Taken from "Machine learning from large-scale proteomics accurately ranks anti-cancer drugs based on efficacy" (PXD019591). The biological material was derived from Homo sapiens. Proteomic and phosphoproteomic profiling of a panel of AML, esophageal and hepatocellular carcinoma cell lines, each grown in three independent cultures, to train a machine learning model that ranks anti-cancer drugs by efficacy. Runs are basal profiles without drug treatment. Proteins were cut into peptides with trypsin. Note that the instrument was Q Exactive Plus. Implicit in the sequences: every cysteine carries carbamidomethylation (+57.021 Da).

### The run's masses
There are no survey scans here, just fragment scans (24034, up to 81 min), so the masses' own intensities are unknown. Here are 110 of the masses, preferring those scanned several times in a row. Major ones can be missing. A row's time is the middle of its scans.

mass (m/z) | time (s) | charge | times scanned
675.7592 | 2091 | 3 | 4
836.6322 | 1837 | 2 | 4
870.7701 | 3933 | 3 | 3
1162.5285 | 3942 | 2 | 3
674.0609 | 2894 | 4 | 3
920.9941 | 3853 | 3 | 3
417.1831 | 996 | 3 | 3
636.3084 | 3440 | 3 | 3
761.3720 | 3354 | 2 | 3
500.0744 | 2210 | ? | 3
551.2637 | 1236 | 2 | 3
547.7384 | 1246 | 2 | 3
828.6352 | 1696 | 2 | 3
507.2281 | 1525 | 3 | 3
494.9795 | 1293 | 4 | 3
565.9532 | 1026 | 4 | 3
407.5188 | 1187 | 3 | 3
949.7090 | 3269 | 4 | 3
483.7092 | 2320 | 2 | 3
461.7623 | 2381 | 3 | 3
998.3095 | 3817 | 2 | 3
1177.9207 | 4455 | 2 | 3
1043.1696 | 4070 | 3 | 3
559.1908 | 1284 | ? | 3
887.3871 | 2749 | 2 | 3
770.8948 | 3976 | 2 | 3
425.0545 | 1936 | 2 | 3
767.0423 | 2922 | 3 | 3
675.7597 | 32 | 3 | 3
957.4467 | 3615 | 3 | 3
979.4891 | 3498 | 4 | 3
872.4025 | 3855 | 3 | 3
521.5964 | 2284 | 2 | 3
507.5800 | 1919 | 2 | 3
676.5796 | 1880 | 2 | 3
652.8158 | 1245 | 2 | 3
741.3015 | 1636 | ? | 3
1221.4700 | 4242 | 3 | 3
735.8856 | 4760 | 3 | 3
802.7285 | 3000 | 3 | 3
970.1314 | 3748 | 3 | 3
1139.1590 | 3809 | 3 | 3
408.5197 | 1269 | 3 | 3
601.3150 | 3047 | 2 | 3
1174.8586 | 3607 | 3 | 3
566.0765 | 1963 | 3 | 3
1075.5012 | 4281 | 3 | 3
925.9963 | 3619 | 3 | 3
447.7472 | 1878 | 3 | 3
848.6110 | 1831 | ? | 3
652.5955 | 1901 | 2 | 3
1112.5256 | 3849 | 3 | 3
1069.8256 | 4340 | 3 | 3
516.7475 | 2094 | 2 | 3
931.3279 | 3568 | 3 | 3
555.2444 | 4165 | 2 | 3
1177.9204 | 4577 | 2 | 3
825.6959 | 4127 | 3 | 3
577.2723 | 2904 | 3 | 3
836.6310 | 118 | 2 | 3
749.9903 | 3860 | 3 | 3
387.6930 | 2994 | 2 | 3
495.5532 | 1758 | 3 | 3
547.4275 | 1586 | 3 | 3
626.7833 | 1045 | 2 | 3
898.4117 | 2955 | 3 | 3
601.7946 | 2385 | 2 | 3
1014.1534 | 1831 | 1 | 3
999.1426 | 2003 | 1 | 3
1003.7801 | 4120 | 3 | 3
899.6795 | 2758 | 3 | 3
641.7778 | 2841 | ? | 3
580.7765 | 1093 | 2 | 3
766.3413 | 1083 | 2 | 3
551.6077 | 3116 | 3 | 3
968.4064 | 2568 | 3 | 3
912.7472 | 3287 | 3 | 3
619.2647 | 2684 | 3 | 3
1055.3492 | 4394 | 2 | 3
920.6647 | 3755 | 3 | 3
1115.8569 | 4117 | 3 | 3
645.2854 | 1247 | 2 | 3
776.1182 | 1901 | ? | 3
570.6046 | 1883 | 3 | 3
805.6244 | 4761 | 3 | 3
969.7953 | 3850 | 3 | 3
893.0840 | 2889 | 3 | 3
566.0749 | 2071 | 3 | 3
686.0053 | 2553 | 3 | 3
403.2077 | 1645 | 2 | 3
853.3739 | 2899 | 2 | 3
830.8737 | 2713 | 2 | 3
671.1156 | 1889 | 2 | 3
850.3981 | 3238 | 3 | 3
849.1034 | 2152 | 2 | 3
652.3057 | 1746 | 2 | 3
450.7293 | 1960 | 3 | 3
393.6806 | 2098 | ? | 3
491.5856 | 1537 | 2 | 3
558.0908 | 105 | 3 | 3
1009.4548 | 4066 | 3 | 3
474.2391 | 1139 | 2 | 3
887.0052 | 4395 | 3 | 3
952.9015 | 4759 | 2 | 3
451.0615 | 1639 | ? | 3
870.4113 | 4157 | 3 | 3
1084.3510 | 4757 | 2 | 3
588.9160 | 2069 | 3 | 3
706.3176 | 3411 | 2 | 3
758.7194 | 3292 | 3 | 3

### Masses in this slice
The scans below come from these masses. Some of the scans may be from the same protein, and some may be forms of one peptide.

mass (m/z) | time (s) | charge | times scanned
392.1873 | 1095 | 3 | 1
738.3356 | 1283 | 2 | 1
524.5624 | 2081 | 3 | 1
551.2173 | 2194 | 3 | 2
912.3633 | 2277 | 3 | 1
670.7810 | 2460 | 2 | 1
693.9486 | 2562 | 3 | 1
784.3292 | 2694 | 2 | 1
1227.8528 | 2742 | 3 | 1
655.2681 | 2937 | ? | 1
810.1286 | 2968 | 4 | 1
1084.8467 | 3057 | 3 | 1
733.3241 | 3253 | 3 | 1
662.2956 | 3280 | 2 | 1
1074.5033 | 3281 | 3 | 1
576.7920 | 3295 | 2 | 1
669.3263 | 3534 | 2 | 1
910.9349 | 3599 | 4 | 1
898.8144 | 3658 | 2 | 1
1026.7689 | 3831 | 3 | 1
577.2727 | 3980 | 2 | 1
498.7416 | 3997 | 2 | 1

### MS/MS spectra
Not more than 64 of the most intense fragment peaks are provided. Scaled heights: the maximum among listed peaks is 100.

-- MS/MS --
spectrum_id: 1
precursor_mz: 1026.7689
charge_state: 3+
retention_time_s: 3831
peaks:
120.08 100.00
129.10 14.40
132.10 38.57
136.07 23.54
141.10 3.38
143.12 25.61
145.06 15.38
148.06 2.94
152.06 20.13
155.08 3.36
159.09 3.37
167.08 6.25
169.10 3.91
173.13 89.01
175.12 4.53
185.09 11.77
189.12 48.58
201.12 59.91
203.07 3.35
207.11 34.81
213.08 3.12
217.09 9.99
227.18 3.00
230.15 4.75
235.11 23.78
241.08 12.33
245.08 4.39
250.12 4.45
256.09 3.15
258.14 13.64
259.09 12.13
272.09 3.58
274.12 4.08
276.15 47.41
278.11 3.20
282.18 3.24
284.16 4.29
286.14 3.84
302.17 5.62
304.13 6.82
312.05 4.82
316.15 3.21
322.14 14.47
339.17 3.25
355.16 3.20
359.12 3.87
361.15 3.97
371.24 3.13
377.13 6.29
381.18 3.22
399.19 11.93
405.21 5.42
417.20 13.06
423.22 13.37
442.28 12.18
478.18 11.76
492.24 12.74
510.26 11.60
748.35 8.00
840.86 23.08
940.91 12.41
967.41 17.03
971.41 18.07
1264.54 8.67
Peptide call: SLTDPSQESHTEAIS[Phospho]DAETSSSDISFSGI
Confidence in the match: 0.50
Runners-up: SLTDPS[Phospho]QESHTEAISDAETSSSDISFSGI 0.10; SLTDPSQESHTEAISDAETS[Phospho]SSDISFSGI 0.05; SLTDPSQES[Phospho]HTEAISDAETSSSDISFSGI 0.05
The fragments leave the site open.
Explained peaks under the best match:
| m/z | ion |
|---|---|
| 120.08 | immonium F |
| 132.10 | y1 |
| 145.06 | int SG |
| 173.13 | a2 |
| 189.12 | y2 |
| 201.12 | b2 |
| 203.07 | int SD |
| 207.11 | int SF-CO |
| 213.08 | int DP |
| 235.11 | int SF |
| 258.14 | y3-H2O |
| 276.15 | y3 |
| 284.16 | b3-H2O |
| 302.17 | b3 |
| 304.13 | int SFS-H2O |
| 316.15 | int SDI |
| 322.14 | int SFS |
| 377.13 | int SSSD |
| 399.19 | b4-H2O |
| 405.21 | y4-H2O |
| 417.20 | b4 |
| 423.22 | y4 |
| 492.24 | y5-H2O |
| 510.26 | y5 |
| 840.86 | b16-H3PO4++ |
| 940.91 | b18-H3PO4++ |

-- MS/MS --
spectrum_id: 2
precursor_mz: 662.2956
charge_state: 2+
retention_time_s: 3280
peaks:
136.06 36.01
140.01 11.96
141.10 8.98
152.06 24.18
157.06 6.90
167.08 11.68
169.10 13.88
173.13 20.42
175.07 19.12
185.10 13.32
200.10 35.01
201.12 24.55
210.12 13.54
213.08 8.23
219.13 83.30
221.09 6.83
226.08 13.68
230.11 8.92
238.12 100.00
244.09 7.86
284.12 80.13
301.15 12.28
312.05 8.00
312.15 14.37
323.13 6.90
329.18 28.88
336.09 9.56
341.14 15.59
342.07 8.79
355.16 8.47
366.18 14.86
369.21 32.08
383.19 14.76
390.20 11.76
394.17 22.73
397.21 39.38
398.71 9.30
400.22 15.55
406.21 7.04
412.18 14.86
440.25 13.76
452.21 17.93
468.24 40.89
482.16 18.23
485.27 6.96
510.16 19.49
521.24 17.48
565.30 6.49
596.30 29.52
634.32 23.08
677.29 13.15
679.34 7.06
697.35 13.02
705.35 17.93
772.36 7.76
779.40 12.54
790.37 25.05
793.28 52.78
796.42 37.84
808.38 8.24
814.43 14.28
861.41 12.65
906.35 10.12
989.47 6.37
Peptide call: SSS[Phospho]PAPADIAQTV
Confidence in the match: 0.90
Explained peaks:
| m/z | ion |
|---|---|
| 157.06 | b2-H2O |
| 175.07 | b2 |
| 201.12 | y2-H2O |
| 219.13 | y2 |
| 244.09 | b3-H3PO4 |
| 284.12 | int PAD |
| 301.15 | int AQT |
| 329.18 | y3-H2O |
| 336.09 | int S[Phospho]PA |
| 341.14 | b4-H3PO4 |
| 342.07 | b3 |
| 355.16 | int APAD |
| 397.21 | int PADI |
| 400.22 | y4-H2O |
| 412.18 | b5-H3PO4 |
| 452.21 | int PAPAD |
| 468.24 | int PADIA |
| 482.16 | a5 |
| 510.16 | b5 |
| 565.30 | int PAPADI |
| 596.30 | int PADIAQ |
| 793.28 | b8 |
| 796.42 | y8-H2O |
| 808.38 | b9-H3PO4 |
| 814.43 | y8 |
| 906.35 | b9 |

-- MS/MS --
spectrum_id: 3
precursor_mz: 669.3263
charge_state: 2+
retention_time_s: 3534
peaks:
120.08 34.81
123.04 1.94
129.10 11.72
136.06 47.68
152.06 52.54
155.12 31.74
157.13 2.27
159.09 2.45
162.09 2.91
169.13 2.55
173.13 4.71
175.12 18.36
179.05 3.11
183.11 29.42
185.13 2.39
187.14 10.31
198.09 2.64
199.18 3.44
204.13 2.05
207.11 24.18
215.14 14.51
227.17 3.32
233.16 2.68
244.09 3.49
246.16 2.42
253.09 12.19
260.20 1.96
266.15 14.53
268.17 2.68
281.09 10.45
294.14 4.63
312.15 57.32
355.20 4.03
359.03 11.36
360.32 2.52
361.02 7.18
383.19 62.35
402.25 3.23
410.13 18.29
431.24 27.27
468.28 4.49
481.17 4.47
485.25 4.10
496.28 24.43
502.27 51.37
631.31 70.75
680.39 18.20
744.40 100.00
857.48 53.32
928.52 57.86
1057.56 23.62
Peptide call: S[Phospho]IEALLEAGQAR
Confidence in the match: 0.99
Explained peaks:
| m/z | ion |
|---|---|
| 157.13 | int AL-CO |
| 175.12 | y1 |
| 183.11 | b2-H3PO4 |
| 185.13 | int AL |
| 199.18 | int LL-CO |
| 227.17 | int LL |
| 246.16 | y2 |
| 253.09 | a2 |
| 281.09 | b2 |
| 312.15 | b3-H3PO4 |
| 383.19 | b4-H3PO4 |
| 410.13 | b3 |
| 431.24 | y4 |
| 481.17 | b4 |
| 485.25 | y5-NH3 |
| 496.28 | b5-H3PO4 |
| 502.27 | y5 |
| 631.31 | y6 |
| 744.40 | y7 |
| 857.48 | y8 |
| 928.52 | y9 |
| 1057.56 | y10 |

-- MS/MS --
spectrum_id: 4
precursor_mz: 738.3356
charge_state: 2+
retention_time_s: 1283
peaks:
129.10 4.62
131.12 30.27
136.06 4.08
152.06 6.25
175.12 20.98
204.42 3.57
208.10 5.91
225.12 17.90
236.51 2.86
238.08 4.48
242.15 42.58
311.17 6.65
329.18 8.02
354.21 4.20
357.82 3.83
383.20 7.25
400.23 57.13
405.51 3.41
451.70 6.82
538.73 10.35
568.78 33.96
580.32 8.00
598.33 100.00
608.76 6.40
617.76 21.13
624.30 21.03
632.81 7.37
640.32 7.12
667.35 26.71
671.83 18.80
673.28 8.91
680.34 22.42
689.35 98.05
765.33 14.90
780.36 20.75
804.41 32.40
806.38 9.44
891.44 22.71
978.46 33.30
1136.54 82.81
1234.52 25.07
Peptide call: LQSASSHS[Phospho]PTPQR
Confidence in the match: 0.98
Explained peaks:
| m/z | ion |
|---|---|
| 175.12 | y1 |
| 225.12 | b2-NH3 |
| 242.15 | b2 |
| 311.17 | b3-H2O |
| 329.18 | b3 |
| 383.20 | y3-NH3 |
| 400.23 | y3 |
| 451.70 | y7++ |
| 538.73 | b10++ |
| 568.78 | y11-H3PO4++ |
| 580.32 | y5-H2O |
| 598.33 | y5 |
| 608.76 | y11-H2O++ |
| 617.76 | y11++ |
| 632.81 | y12-H3PO4++ |
| 667.35 | y6-H3PO4 |
| 673.28 | y12-NH3++ |
| 689.35 | precursor-H3PO4++ |
| 765.33 | y6 |
| 780.36 | b8-H3PO4 |
| 804.41 | y7-H3PO4 |
| 891.44 | y8-H3PO4 |
| 978.46 | b10-H3PO4 |
| 1136.54 | y11-H3PO4 |
| 1234.52 | y11 |

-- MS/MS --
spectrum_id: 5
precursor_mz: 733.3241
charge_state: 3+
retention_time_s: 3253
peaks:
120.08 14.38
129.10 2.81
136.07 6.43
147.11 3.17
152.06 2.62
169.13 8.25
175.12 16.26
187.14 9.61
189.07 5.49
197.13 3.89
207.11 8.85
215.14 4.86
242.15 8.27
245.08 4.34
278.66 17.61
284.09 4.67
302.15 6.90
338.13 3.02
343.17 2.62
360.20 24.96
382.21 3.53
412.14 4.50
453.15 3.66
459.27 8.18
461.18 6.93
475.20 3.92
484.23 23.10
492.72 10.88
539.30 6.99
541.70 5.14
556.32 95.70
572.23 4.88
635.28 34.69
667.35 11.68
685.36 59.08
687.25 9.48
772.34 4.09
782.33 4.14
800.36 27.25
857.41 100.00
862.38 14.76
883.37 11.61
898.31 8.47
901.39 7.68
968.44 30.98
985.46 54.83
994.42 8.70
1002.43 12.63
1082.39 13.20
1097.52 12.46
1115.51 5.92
Peptide call: S[Phospho]FSMHDLTTIQGDEPVGQR
Confidence in the match: 0.50
Runners-up: SFS[Phospho]MHDLTTIQGDEPVGQR 0.45
The fragments leave the site open.
Explained peaks under the best match:
| m/z | ion |
|---|---|
| 120.08 | immonium F |
| 169.13 | int PV-CO |
| 175.12 | y1 |
| 187.14 | int LT-CO |
| 197.13 | int PV |
| 215.14 | int LT |
| 242.15 | int IQ |
| 245.08 | int DE |
| 278.66 | y5++ |
| 343.17 | y3-NH3 |
| 360.20 | y3 |
| 382.21 | int PVGQ |
| 459.27 | y4 |
| 484.23 | y9-H2O++ |
| 539.30 | y5-NH3 |
| 541.70 | b9-H2O++ |
| 556.32 | y5 |
| 572.23 | b5-H3PO4 |
| 667.35 | y6-H2O |
| 685.36 | y6 |
| 687.25 | b6-H3PO4 |
| 857.41 | y8 |
| 898.31 | b7 |
| 901.39 | b8-H3PO4 |
| 968.44 | y9-NH3 |
| 985.46 | y9 |
| 1002.43 | b9-H3PO4 |
| 1082.39 | b9-H2O |
| 1115.51 | b10-H3PO4 |

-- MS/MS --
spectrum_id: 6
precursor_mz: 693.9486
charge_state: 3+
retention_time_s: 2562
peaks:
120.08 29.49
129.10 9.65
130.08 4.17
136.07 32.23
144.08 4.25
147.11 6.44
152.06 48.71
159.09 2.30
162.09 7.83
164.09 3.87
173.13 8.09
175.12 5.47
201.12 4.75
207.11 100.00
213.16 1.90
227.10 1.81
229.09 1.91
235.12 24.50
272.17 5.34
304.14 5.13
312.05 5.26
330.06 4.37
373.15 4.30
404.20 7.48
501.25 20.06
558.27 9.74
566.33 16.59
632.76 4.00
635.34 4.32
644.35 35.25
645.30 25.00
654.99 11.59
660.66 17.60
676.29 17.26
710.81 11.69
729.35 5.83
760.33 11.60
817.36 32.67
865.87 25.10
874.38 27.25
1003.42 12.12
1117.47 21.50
Peptide call: SFNGGVS[Phospho]PHNWGDSGPPCK
Confidence in the match: 0.99
Explained peaks:
| m/z | ion |
|---|---|
| 120.08 | immonium F |
| 129.10 | y1-H2O |
| 147.11 | y1 |
| 159.09 | immonium W |
| 207.11 | a2 |
| 229.09 | int NGG |
| 404.20 | y3 |
| 501.25 | y4 |
| 558.27 | y5 |
| 645.30 | y6 |
| 676.29 | y12++ |
| 710.81 | y13-H3PO4++ |
| 760.33 | y7 |
| 817.36 | y8 |
| 874.38 | y17-H3PO4++ |
| 1003.42 | y9 |
| 1117.47 | y10 |

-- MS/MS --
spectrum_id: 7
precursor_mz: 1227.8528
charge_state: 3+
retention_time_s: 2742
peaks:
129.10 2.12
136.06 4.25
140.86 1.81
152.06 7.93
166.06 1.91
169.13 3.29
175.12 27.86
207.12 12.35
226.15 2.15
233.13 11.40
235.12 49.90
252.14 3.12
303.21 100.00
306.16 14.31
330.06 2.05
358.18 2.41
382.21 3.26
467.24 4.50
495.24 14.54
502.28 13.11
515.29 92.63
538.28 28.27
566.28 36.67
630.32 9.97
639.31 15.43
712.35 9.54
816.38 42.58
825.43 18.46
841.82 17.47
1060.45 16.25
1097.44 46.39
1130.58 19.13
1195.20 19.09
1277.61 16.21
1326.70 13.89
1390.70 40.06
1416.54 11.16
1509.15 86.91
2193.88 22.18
Peptide call: M[Oxidation]LPHAPGVQMQAIPEDAVHEDS[Phospho]GDEDGEDPDKR
Confidence in the match: 0.90
Explained peaks:
| m/z | ion |
|---|---|
| 175.12 | y1 |
| 207.12 | int PH-CO |
| 233.13 | a2 |
| 235.12 | int PH |
| 303.21 | y2 |
| 306.16 | int PHA |
| 358.18 | b3 |
| 382.21 | int PGVQ |
| 467.24 | a4 |
| 495.24 | b4 |
| 502.28 | b5-CH4SO |
| 515.29 | y4 |
| 538.28 | a5 |
| 566.28 | b5 |
| 630.32 | y5 |
| 639.31 | b12++ |
| 816.38 | y7 |
| 841.82 | y15-H3PO4++ |
| 1060.45 | y9 |
| 1097.44 | y20-H3PO4++ |
| 1195.20 | precursor-H3PO4+++ |
| 1277.61 | b12 |
| 1326.70 | b13-CH4SO |
| 1390.70 | b13 |
| 1416.54 | y13-H3PO4 |
| 2193.88 | y20-H3PO4 |

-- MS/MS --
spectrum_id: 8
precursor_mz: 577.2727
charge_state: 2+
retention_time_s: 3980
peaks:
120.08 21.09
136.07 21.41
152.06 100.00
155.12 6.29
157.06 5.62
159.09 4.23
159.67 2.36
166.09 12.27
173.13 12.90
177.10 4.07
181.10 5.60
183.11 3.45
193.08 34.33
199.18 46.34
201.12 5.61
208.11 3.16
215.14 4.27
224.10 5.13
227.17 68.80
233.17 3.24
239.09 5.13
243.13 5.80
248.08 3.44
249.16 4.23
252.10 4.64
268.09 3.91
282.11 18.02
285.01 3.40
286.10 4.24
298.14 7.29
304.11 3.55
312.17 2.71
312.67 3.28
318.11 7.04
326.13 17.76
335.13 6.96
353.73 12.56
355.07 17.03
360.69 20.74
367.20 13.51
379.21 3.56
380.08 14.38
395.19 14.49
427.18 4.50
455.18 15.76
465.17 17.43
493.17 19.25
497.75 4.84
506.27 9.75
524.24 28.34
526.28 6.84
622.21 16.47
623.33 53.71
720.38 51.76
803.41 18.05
Peptide call: none found

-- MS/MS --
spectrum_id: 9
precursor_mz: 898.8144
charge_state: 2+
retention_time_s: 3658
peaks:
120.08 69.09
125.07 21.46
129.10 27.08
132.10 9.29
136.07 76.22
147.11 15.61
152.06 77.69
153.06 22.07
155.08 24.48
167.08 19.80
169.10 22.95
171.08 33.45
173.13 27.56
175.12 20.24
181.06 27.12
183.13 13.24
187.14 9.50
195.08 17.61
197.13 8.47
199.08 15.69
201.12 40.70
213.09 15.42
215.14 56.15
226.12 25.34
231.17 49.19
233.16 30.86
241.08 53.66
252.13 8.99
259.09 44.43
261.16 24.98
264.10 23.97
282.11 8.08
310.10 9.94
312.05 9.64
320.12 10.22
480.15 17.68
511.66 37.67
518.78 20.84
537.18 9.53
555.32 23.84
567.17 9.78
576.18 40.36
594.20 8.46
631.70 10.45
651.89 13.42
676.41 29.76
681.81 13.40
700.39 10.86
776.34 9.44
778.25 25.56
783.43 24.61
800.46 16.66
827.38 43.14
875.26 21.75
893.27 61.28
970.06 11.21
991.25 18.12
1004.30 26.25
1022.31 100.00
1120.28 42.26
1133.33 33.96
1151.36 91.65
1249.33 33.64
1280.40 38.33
Peptide call: FGDCGGS[Phospho]DDEEESTVI
Confidence in the match: 0.98
Explained peaks:
| m/z | ion |
|---|---|
| 120.08 | immonium F |
| 132.10 | y1 |
| 231.17 | y2 |
| 320.12 | b3 |
| 480.15 | b4 |
| 537.18 | b5 |
| 576.18 | b6-H2O |
| 594.20 | b6 |
| 778.25 | b8-H3PO4 |
| 893.27 | b9-H3PO4 |
| 991.25 | b9 |
| 1022.31 | b10-H3PO4 |
| 1151.36 | b11-H3PO4 |
| 1249.33 | b11 |
| 1280.40 | b12-H3PO4 |

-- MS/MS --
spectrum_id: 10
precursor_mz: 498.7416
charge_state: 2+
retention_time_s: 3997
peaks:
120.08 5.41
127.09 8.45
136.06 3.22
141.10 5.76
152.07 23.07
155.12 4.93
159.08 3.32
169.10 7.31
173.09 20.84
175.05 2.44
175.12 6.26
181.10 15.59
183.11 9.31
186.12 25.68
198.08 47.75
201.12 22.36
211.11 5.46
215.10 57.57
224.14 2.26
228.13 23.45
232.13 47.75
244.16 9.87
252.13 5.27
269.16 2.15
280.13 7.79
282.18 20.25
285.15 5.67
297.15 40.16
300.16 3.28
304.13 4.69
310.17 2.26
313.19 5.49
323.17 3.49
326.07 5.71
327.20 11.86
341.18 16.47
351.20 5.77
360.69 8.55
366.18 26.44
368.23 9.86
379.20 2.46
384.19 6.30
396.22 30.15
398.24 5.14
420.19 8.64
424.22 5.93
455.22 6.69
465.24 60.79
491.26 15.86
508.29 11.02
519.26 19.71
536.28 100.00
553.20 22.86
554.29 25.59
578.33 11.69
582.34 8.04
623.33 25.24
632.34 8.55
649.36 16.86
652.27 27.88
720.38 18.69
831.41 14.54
Peptide call: ASS[Phospho]LNVLNV
Confidence in the match: 0.85
Runners-up: AS[Phospho]SLNVLNV 0.10
The fragments leave the site open.
Explained peaks under the best match:
| m/z | ion |
|---|---|
| 159.08 | b2 |
| 215.10 | y2-NH3 |
| 232.13 | y2 |
| 326.07 | b3 |
| 327.20 | y3-H2O |
| 341.18 | b4-H3PO4 |
| 455.22 | b5-H3PO4 |
| 553.20 | b5 |
| 554.29 | b6-H3PO4 |
| 652.27 | b6 |

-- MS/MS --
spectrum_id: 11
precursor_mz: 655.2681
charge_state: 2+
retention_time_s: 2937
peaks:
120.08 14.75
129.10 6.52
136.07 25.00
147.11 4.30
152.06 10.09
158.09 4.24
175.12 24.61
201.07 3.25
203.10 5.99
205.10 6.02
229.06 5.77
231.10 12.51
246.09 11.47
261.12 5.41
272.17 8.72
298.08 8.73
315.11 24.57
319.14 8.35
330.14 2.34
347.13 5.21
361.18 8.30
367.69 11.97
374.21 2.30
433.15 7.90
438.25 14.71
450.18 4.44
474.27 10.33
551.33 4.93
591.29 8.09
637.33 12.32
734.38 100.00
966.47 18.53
Peptide call: MNS[Phospho]YPYLADR
Confidence in the match: 0.99
Explained peaks:
| m/z | ion |
|---|---|
| 158.09 | y1-NH3 |
| 175.12 | y1 |
| 229.06 | b2-NH3 |
| 246.09 | b2 |
| 261.12 | int YP |
| 315.11 | b3-H3PO4 |
| 361.18 | y3 |
| 367.69 | y6++ |
| 374.21 | int PYL |
| 474.27 | y4 |
| 637.33 | y5 |
| 734.38 | y6 |
| 966.47 | y8-H3PO4 |

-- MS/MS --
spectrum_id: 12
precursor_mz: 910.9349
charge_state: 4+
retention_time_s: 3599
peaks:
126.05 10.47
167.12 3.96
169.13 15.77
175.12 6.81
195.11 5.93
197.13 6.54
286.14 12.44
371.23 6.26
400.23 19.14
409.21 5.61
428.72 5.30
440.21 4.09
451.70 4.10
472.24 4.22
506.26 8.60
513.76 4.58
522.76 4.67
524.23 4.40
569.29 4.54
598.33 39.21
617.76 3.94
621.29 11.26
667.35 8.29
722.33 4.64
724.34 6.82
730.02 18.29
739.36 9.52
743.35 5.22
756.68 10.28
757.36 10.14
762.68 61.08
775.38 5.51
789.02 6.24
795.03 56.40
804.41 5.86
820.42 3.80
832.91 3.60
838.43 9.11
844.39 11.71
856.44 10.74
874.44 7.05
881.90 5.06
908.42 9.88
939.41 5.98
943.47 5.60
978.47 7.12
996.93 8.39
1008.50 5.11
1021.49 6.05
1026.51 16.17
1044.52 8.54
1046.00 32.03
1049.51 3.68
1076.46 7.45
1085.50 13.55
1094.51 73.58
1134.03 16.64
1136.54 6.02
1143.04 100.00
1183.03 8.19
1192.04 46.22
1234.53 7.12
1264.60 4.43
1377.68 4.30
Against scan 4, this peptide measures about 2165.05 Da heavier. The peaks in common include scan 4's y1, y3, y5, y7++, y11 and y11++.
Peptide call: IGDISTSTVSTPVPPPVDDTWLQSASSHS[Phospho]PTPQR
Confidence in the match: 0.98
Explained peaks:
| m/z | ion |
|---|---|
| 167.12 | int PP-CO |
| 169.13 | int PV-CO |
| 175.12 | y1 |
| 195.11 | int PP |
| 197.13 | int PV |
| 286.14 | b3 |
| 400.23 | y3 |
| 409.21 | int PPVD |
| 451.70 | y7++ |
| 506.26 | int PPPVD |
| 569.29 | b6-H2O |
| 598.33 | y5 |
| 617.76 | y11++ |
| 621.29 | int PPPVDD |
| 667.35 | y6-H3PO4 |
| 757.36 | b8-H2O |
| 762.68 | y20+++ |
| 775.38 | b8 |
| 795.03 | y21+++ |
| 804.41 | y7-H3PO4 |
| 832.91 | y15-H3PO4++ |
| 856.44 | b9-H2O |
| 874.44 | b9 |
| 881.90 | y15++ |
| 939.41 | y16++ |
| 943.47 | b10-H2O |
| 978.47 | y9-H3PO4 |
| 996.93 | y17++ |
| 1044.52 | b11-H2O |
| 1046.00 | y19-H3PO4++ |
| 1049.51 | y10-H3PO4 |
| 1076.46 | y9 |
| 1136.54 | y11-H3PO4 |
| 1143.04 | y21-H3PO4++ |
| 1183.03 | y21-H2O++ |
| 1192.04 | y21++ |
| 1234.53 | y11 |
| 1264.60 | y12-H3PO4 |
| 1377.68 | y13-H3PO4 |

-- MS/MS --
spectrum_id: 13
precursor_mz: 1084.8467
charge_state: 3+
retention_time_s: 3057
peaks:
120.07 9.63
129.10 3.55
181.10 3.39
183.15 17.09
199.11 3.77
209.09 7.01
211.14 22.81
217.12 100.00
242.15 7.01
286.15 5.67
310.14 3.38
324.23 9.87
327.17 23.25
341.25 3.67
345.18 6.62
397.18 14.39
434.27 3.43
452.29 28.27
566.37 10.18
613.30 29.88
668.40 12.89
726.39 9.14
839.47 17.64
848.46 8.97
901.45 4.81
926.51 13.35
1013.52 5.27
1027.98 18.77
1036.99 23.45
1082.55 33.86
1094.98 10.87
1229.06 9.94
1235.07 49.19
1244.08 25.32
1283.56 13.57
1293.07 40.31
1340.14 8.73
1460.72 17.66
Peptide call: RGAAAADLLSSS[Phospho]PESQHGGTQSPGGGQPLLQPT
Confidence in the match: 0.55
Runners-up: RGAAAADLLSSSPESQHGGTQS[Phospho]PGGGQPLLQPT 0.25
The fragments leave the site open.
Explained peaks under the best match:
| m/z | ion |
|---|---|
| 120.07 | y1 |
| 183.15 | int PL-CO |
| 199.11 | y2-H2O |
| 211.14 | int PL |
| 217.12 | y2 |
| 242.15 | int LQ |
| 324.23 | int PLL |
| 327.17 | y3-H2O |
| 345.18 | y3 |
| 397.18 | int PGGGQ |
| 452.29 | int QPLL |
| 613.30 | b7 |
| 668.40 | y6 |
| 726.39 | b8 |
| 839.47 | b9 |
| 926.51 | b10 |
| 1082.55 | b12-H3PO4 |
| 1094.98 | b22++ |
| 1244.08 | b27-H3PO4++ |
| 1293.07 | b27++ |

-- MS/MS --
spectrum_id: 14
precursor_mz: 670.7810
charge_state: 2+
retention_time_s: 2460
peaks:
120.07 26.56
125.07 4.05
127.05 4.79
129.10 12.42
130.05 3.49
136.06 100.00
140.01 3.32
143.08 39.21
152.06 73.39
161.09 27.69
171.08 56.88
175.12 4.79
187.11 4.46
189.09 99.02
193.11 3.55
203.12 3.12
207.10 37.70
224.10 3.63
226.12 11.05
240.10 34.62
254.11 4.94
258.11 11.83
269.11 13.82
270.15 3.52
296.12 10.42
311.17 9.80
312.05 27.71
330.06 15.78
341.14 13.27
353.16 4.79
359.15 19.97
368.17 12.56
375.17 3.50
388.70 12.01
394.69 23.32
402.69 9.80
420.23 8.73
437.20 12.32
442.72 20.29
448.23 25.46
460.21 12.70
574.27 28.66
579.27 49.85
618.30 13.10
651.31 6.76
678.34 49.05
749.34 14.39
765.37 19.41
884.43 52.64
Peptide call: ST[Phospho]STPNVHMVST
Confidence in the match: 0.55
Runners-up: S[Phospho]TSTPNVHMVST 0.30; STS[Phospho]TPNVHMVST 0.10
The fragments leave the site open.
Explained peaks under the best match:
| m/z | ion |
|---|---|
| 120.07 | y1 |
| 171.08 | b2-H3PO4 |
| 189.09 | y2-H2O |
| 207.10 | y2 |
| 258.11 | b3-H3PO4 |
| 311.17 | int PNV |
| 359.15 | b4-H3PO4 |
| 368.17 | int VHM |
| 437.20 | y4 |
| 442.72 | y8++ |
| 448.23 | int PNVH |
| 574.27 | y5 |
| 579.27 | int PNVHM |
| 678.34 | int PNVHMV |
| 884.43 | y8 |

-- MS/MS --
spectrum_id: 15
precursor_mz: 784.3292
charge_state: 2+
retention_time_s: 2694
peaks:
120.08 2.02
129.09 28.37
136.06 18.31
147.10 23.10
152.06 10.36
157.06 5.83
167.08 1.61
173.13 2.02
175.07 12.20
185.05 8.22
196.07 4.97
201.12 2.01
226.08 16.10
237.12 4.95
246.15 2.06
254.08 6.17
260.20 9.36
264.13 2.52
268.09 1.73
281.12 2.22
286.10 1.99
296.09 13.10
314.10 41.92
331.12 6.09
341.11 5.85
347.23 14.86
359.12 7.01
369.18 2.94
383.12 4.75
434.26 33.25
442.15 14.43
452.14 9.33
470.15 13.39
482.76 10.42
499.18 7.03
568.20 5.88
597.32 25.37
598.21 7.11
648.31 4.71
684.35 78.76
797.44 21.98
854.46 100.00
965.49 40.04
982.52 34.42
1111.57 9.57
Peptide call: SSS[Phospho]DEQGLSYSSLK
Confidence in the match: 0.90
Explained peaks:
| m/z | ion |
|---|---|
| 157.06 | b2-H2O |
| 173.13 | int LS-CO |
| 175.07 | b2 |
| 201.12 | int LS |
| 260.20 | y2 |
| 347.23 | y3 |
| 359.12 | b4-H3PO4 |
| 434.26 | y4 |
| 482.76 | y9-H2O++ |
| 597.32 | y5 |
| 648.31 | y12-H3PO4++ |
| 684.35 | y6 |
| 797.44 | y7 |
| 854.46 | y8 |
| 965.49 | y9-NH3 |
| 982.52 | y9 |
| 1111.57 | y10 |

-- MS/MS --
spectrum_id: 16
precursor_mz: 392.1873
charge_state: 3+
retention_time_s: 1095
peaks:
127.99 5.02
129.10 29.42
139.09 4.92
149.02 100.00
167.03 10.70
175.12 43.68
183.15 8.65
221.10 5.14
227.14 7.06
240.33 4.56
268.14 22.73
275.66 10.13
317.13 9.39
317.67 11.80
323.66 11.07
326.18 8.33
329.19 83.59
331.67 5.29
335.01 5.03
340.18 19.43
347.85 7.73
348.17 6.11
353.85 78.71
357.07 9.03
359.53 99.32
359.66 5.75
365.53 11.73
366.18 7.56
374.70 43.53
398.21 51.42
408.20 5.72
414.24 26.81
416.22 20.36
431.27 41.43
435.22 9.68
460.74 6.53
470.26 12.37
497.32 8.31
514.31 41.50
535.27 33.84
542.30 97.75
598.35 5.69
Peptide call: RLGSQHS[Phospho]PGR
Confidence in the match: 0.99
Explained peaks:
| m/z | ion |
|---|---|
| 175.12 | y1 |
| 268.14 | y5-H3PO4++ |
| 317.13 | y5++ |
| 329.19 | y3 |
| 331.67 | b6-NH3++ |
| 340.18 | b6++ |
| 359.53 | precursor-H3PO4+++ |
| 374.70 | b7-H3PO4++ |
| 398.21 | y4-H3PO4 |
| 414.24 | b4 |
| 460.74 | y9-H3PO4++ |
| 514.31 | a5 |
| 535.27 | y5-H3PO4 |
| 542.30 | b5 |

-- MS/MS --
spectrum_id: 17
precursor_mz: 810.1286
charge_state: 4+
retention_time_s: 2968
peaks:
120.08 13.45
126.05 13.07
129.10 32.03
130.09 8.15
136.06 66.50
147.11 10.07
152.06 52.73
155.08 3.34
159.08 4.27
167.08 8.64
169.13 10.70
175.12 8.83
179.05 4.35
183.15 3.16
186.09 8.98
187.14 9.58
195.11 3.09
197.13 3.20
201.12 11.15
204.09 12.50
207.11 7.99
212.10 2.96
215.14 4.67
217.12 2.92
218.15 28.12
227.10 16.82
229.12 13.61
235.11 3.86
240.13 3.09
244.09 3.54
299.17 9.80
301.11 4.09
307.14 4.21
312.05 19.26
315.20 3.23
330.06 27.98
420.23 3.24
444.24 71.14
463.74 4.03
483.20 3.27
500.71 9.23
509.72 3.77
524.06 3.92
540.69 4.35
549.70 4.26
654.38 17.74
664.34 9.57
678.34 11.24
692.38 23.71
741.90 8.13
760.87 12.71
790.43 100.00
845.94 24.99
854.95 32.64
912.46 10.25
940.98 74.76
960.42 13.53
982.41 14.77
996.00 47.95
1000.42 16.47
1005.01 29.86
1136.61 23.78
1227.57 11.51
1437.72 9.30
Peptide call: SFSM[Oxidation]HDLT[Phospho]TIQGDEPVGQRPYQPLPEAK
Confidence in the match: 0.35
Runners-up: SFS[Phospho]M[Oxidation]HDLTTIQGDEPVGQRPYQPLPEAK 0.25; SFSM[Oxidation]HDLTT[Phospho]IQGDEPVGQRPYQPLPEAK 0.15; S[Phospho]FSM[Oxidation]HDLTTIQGDEPVGQRPYQPLPEAK 0.15
The fragments leave the site open.
Explained peaks under the best match:
| m/z | ion |
|---|---|
| 120.08 | immonium F |
| 129.10 | y1-H2O |
| 130.09 | y1-NH3 |
| 147.11 | y1 |
| 169.13 | int PV-CO |
| 186.09 | int QG |
| 187.14 | int TI-CO |
| 197.13 | int PV |
| 201.12 | y2-NH3 |
| 207.11 | a2 |
| 215.14 | int TI |
| 218.15 | y2 |
| 227.10 | int EP |
| 229.12 | int DL |
| 235.11 | b2 |
| 299.17 | int IQG |
| 301.11 | int QGD |
| 444.24 | y4 |
| 509.72 | b9-H3PO4++ |
| 549.70 | b9-H2O++ |
| 654.38 | y6 |
| 692.38 | y12++ |
| 741.90 | y13++ |
| 790.43 | y14++ |
| 845.94 | y15-H2O++ |
| 854.95 | y15++ |
| 912.46 | y16++ |
| 940.98 | y17++ |
| 996.00 | y18-H2O++ |
| 1005.01 | y18++ |

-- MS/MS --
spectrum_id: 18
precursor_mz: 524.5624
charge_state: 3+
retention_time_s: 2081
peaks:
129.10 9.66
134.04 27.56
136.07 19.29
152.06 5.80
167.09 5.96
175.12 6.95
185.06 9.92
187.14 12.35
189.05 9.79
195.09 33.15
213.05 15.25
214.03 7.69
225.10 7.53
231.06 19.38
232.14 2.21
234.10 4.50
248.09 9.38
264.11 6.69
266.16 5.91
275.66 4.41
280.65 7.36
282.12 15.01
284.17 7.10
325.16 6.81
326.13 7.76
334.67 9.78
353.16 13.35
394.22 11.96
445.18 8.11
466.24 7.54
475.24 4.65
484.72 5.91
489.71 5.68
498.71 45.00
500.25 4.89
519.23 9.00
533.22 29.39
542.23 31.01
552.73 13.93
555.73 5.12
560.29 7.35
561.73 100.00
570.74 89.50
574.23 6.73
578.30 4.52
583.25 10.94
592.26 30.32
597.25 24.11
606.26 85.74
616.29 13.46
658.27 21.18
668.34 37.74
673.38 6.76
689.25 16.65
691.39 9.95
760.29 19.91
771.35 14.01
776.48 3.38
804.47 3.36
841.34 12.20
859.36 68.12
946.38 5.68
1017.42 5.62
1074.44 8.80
Peptide call: HGSYEDAVHSGALND
Confidence in the match: 0.99
Explained peaks:
| m/z | ion |
|---|---|
| 134.04 | y1 |
| 167.09 | a2 |
| 195.09 | b2 |
| 225.10 | int HS |
| 231.06 | y2-NH3 |
| 248.09 | y2 |
| 264.11 | b3-H2O |
| 282.12 | b3 |
| 353.16 | int HSGA |
| 445.18 | b4 |
| 489.71 | b9-H2O++ |
| 498.71 | b9++ |
| 533.22 | b10-H2O++ |
| 542.23 | b10++ |
| 561.73 | b11-H2O++ |
| 570.74 | b11++ |
| 574.23 | b5 |
| 597.25 | b12-H2O++ |
| 606.26 | b12++ |
| 689.25 | b6 |
| 760.29 | b7 |
| 841.34 | b8-H2O |
| 859.36 | b8 |

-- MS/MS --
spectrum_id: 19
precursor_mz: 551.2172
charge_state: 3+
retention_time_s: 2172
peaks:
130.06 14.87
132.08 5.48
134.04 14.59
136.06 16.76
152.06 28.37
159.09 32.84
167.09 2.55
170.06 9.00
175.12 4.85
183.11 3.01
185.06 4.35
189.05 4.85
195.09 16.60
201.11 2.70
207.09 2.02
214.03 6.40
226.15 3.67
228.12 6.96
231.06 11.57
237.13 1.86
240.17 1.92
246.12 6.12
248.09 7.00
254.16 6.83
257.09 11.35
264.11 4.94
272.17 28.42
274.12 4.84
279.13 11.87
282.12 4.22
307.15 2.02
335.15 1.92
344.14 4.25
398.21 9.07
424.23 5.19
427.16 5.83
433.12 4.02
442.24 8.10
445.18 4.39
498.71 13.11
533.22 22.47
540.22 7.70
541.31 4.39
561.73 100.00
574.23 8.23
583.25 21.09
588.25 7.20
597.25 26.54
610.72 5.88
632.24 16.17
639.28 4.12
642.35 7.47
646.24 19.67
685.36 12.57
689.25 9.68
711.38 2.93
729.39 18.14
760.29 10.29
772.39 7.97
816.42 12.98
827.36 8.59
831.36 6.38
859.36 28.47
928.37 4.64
Against scan 18, the neutral mass is about 79.96 Da heavier. The peaks in common include scan 18's b3, b4, b6, b7, b8, b9++, y1 and y2. Shifted by that mass, divided by the ion's charge: that scan's b11++ to 610.72, b12++ to 646.24.
Peptide call: HGSYEDAVHS[Phospho]GALND
Confidence in the match: 0.99
Explained peaks:
| m/z | ion |
|---|---|
| 134.04 | y1 |
| 195.09 | b2 |
| 231.06 | y2-NH3 |
| 237.13 | int VH |
| 248.09 | y2 |
| 264.11 | b3-H2O |
| 282.12 | b3 |
| 344.14 | y3-NH3 |
| 433.12 | int HS[Phospho]GA |
| 445.18 | b4 |
| 498.71 | b9++ |
| 533.22 | b10-H3PO4++ |
| 561.73 | b11-H3PO4++ |
| 597.25 | b12-H3PO4++ |
| 610.72 | b11++ |
| 646.24 | b12++ |
| 689.25 | b6 |
| 760.29 | b7 |
| 831.36 | a8 |
| 859.36 | b8 |

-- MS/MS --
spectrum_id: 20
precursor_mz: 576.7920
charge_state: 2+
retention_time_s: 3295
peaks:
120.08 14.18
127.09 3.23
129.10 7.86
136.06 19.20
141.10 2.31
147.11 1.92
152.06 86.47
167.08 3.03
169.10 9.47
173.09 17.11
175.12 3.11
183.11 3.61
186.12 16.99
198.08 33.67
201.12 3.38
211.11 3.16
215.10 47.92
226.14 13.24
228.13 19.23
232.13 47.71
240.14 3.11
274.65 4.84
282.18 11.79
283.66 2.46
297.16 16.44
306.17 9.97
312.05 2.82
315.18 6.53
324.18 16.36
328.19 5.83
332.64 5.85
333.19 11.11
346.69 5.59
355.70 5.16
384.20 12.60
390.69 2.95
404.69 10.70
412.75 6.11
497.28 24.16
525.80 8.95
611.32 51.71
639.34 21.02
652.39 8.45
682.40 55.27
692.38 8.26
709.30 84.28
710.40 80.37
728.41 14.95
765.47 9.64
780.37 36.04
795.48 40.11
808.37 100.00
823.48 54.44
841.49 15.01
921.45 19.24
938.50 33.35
Compared with scan 10, the neutral mass is about 156.10 Da heavier. The peaks in common include scan 10's y2. Moved by the same mass: scan 10's b2 to 315.18 (b3 here), b5 to 709.30 (b6 here), b6 to 808.37 (b7 here).
Peptide call: RASS[Phospho]LNVLNV
Confidence in the match: 0.90
Runners-up: RAS[Phospho]SLNVLNV 0.05
The fragments leave the site open.
Explained peaks under the best match:
| m/z | ion |
|---|---|
| 215.10 | y2-NH3 |
| 232.13 | y2 |
| 306.17 | b6-H3PO4++ |
| 315.18 | b3 |
| 328.19 | y3-NH3 |
| 355.70 | b7-H3PO4++ |
| 384.20 | b4-H3PO4 |
| 404.69 | b7++ |
| 497.28 | b5-H3PO4 |
| 611.32 | b6-H3PO4 |
| 709.30 | b6 |
| 710.40 | b7-H3PO4 |
| 780.37 | a7 |
| 808.37 | b7 |
| 823.48 | b8-H3PO4 |
| 921.45 | b8 |

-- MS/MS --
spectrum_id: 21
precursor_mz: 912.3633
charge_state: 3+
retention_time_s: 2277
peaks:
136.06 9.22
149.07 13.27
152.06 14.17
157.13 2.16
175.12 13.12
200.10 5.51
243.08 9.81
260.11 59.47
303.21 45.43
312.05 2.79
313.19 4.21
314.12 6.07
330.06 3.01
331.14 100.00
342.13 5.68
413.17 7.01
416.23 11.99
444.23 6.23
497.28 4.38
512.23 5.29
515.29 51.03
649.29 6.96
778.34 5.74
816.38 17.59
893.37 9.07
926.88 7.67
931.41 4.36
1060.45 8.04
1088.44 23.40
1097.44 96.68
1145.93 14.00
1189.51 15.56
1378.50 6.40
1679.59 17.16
Relative to scan 7, this peptide measures about 946.47 Da lighter. Recurring here: scan 7's y1, y2, y4, y7 and y9. Shifted by that mass: that scan's b12 to 331.14 (b3 here), b13 to 444.23 (b4 here).
Peptide call: MQAIPEDAVHEDS[Phospho]GDEDGEDPDKR
Confidence in the match: 0.90
Explained peaks:
| m/z | ion |
|---|---|
| 175.12 | y1 |
| 200.10 | int QA |
| 243.08 | b2-NH3 |
| 260.11 | b2 |
| 303.21 | y2 |
| 313.19 | int QAI |
| 314.12 | b3-NH3 |
| 331.14 | b3 |
| 342.13 | int PED |
| 413.17 | int PEDA |
| 416.23 | a4 |
| 444.23 | b4 |
| 497.28 | y4-H2O |
| 512.23 | int PEDAV |
| 515.29 | y4 |
| 649.29 | int PEDAVH |
| 816.38 | y7 |
| 926.88 | y17-H3PO4++ |
| 931.41 | y8 |
| 1060.45 | y9 |
| 1097.44 | y20-H3PO4++ |
| 1189.51 | y22-H3PO4++ |

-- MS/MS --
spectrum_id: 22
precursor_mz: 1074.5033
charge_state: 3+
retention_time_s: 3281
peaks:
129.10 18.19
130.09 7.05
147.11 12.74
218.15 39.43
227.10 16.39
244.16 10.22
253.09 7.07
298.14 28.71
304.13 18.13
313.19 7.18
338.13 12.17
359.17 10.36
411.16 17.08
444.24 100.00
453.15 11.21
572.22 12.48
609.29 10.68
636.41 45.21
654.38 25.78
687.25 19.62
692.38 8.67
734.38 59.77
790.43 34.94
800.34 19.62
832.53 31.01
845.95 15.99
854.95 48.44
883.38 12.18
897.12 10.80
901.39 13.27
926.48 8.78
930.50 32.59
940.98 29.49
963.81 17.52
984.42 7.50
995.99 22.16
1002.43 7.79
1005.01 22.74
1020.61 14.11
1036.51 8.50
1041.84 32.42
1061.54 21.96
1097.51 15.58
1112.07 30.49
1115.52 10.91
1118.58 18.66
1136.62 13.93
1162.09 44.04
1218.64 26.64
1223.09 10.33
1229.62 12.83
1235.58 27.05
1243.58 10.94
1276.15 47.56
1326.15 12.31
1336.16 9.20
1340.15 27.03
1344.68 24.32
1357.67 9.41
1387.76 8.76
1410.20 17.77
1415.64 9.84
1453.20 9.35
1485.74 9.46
Peptide call: S[Phospho]FSMHDLTTIQGDEPVGQRPYQPLPEAK
Confidence in the match: 0.75
Runners-up: SFS[Phospho]MHDLTTIQGDEPVGQRPYQPLPEAK 0.20
The fragments leave the site open.
Explained peaks under the best match:
| m/z | ion |
|---|---|
| 129.10 | y1-H2O |
| 130.09 | y1-NH3 |
| 147.11 | y1 |
| 218.15 | y2 |
| 227.10 | int EP |
| 253.09 | int HD |
| 298.14 | int PEA |
| 304.13 | b3-H3PO4 |
| 444.24 | y4 |
| 572.22 | b5-H3PO4 |
| 654.38 | y6 |
| 687.25 | b6-H3PO4 |
| 692.38 | y12++ |
| 790.43 | y14++ |
| 800.34 | b7-H3PO4 |
| 845.95 | y15-H2O++ |
| 854.95 | y15++ |
| 901.39 | b8-H3PO4 |
| 940.98 | y17++ |
| 995.99 | y18-H2O++ |
| 1002.43 | b9-H3PO4 |
| 1005.01 | y18++ |
| 1041.84 | precursor-H3PO4+++ |
| 1061.54 | y19++ |
| 1112.07 | y20++ |
| 1115.52 | b10-H3PO4 |
| 1235.58 | b22-H3PO4++ |
| 1243.58 | b11-H3PO4 |

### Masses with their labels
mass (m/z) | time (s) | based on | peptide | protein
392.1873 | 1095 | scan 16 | RLGSQHS[Phospho]PGR | ABI1
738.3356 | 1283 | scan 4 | LQSASSHS[Phospho]PTPQR | DNM2
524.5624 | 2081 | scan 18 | HGSYEDAVHSGALND | TCP1
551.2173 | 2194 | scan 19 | HGSYEDAVHS[Phospho]GALND | TCP1
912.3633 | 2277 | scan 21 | MQAIPEDAVHEDS[Phospho]GDEDGEDPDKR | HDAC2
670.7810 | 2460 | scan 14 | ST[Phospho]STPNVHMVST (site uncertain) | RAF1 (or a close relative)
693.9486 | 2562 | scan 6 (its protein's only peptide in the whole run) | SFNGGVS[Phospho]PHNWGDSGPPCK | DAXX (rests on one peptide)
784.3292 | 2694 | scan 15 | SSS[Phospho]DEQGLSYSSLK | IL1RAP
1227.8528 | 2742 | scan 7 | M[Oxidation]LPHAPGVQMQAIPEDAVHEDS[Phospho]GDEDGEDPDKR | HDAC2
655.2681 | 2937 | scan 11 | MNS[Phospho]YPYLADR | RBM7
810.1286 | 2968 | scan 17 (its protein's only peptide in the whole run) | SFSM[Oxidation]HDLT[Phospho]TIQGDEPVGQRPYQPLPEAK (site uncertain) | REEP3 (rests on one peptide)
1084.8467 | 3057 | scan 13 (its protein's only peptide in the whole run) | RGAAAADLLSSS[Phospho]PESQHGGTQSPGGGQPLLQPT (uncertain) | PTPN23, if the peptide is right (rests on one peptide)
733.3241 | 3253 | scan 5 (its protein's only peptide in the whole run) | S[Phospho]FSMHDLTTIQGDEPVGQR (site uncertain) | REEP3 (rests on one peptide)
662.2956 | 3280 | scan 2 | SSS[Phospho]PAPADIAQTV | G3BP1
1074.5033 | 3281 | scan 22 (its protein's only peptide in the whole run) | S[Phospho]FSMHDLTTIQGDEPVGQRPYQPLPEAK (site uncertain) | REEP3 (rests on one peptide)
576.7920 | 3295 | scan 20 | RASS[Phospho]LNVLNV (site uncertain) | KLC1 (or a close relative)
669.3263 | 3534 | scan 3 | S[Phospho]IEALLEAGQAR | RRBP1
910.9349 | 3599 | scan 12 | IGDISTSTVSTPVPPPVDDTWLQSASSHS[Phospho]PTPQR | DNM2
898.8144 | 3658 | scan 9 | FGDCGGS[Phospho]DDEEESTVI | DNTTIP2
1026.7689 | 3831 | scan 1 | SLTDPSQESHTEAIS[Phospho]DAETSSSDISFSGI (uncertain) | DNTTIP2, if the peptide is right
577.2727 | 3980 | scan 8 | unlabelled | -
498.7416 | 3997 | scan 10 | ASS[Phospho]LNVLNV (site uncertain) | KLC1 (or a close relative)

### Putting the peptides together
- Scans 4 and 12: 2 peptides of Dynamin-2 (DNM2, P50570). These scans cover residues 736-769 of its 870 residues.
- Scans 5, 17 and 22: 2 peptides of Receptor expression-enhancing protein 3 (REEP3, Q6NUK4). These scans cover residues 150-177 of its 255 residues.
- Scans 7 and 21: 2 peptides of Histone deacetylase 2 (HDAC2, Q92769). These scans cover residues 373-405 of its 488 residues.
- Scans 10 and 20: 2 peptides of Isoform J of Kinesin light chain 1 (KLC1, Q07866-4). These scans cover residues 597-606 of its 637 residues. Each could also come from a close relative.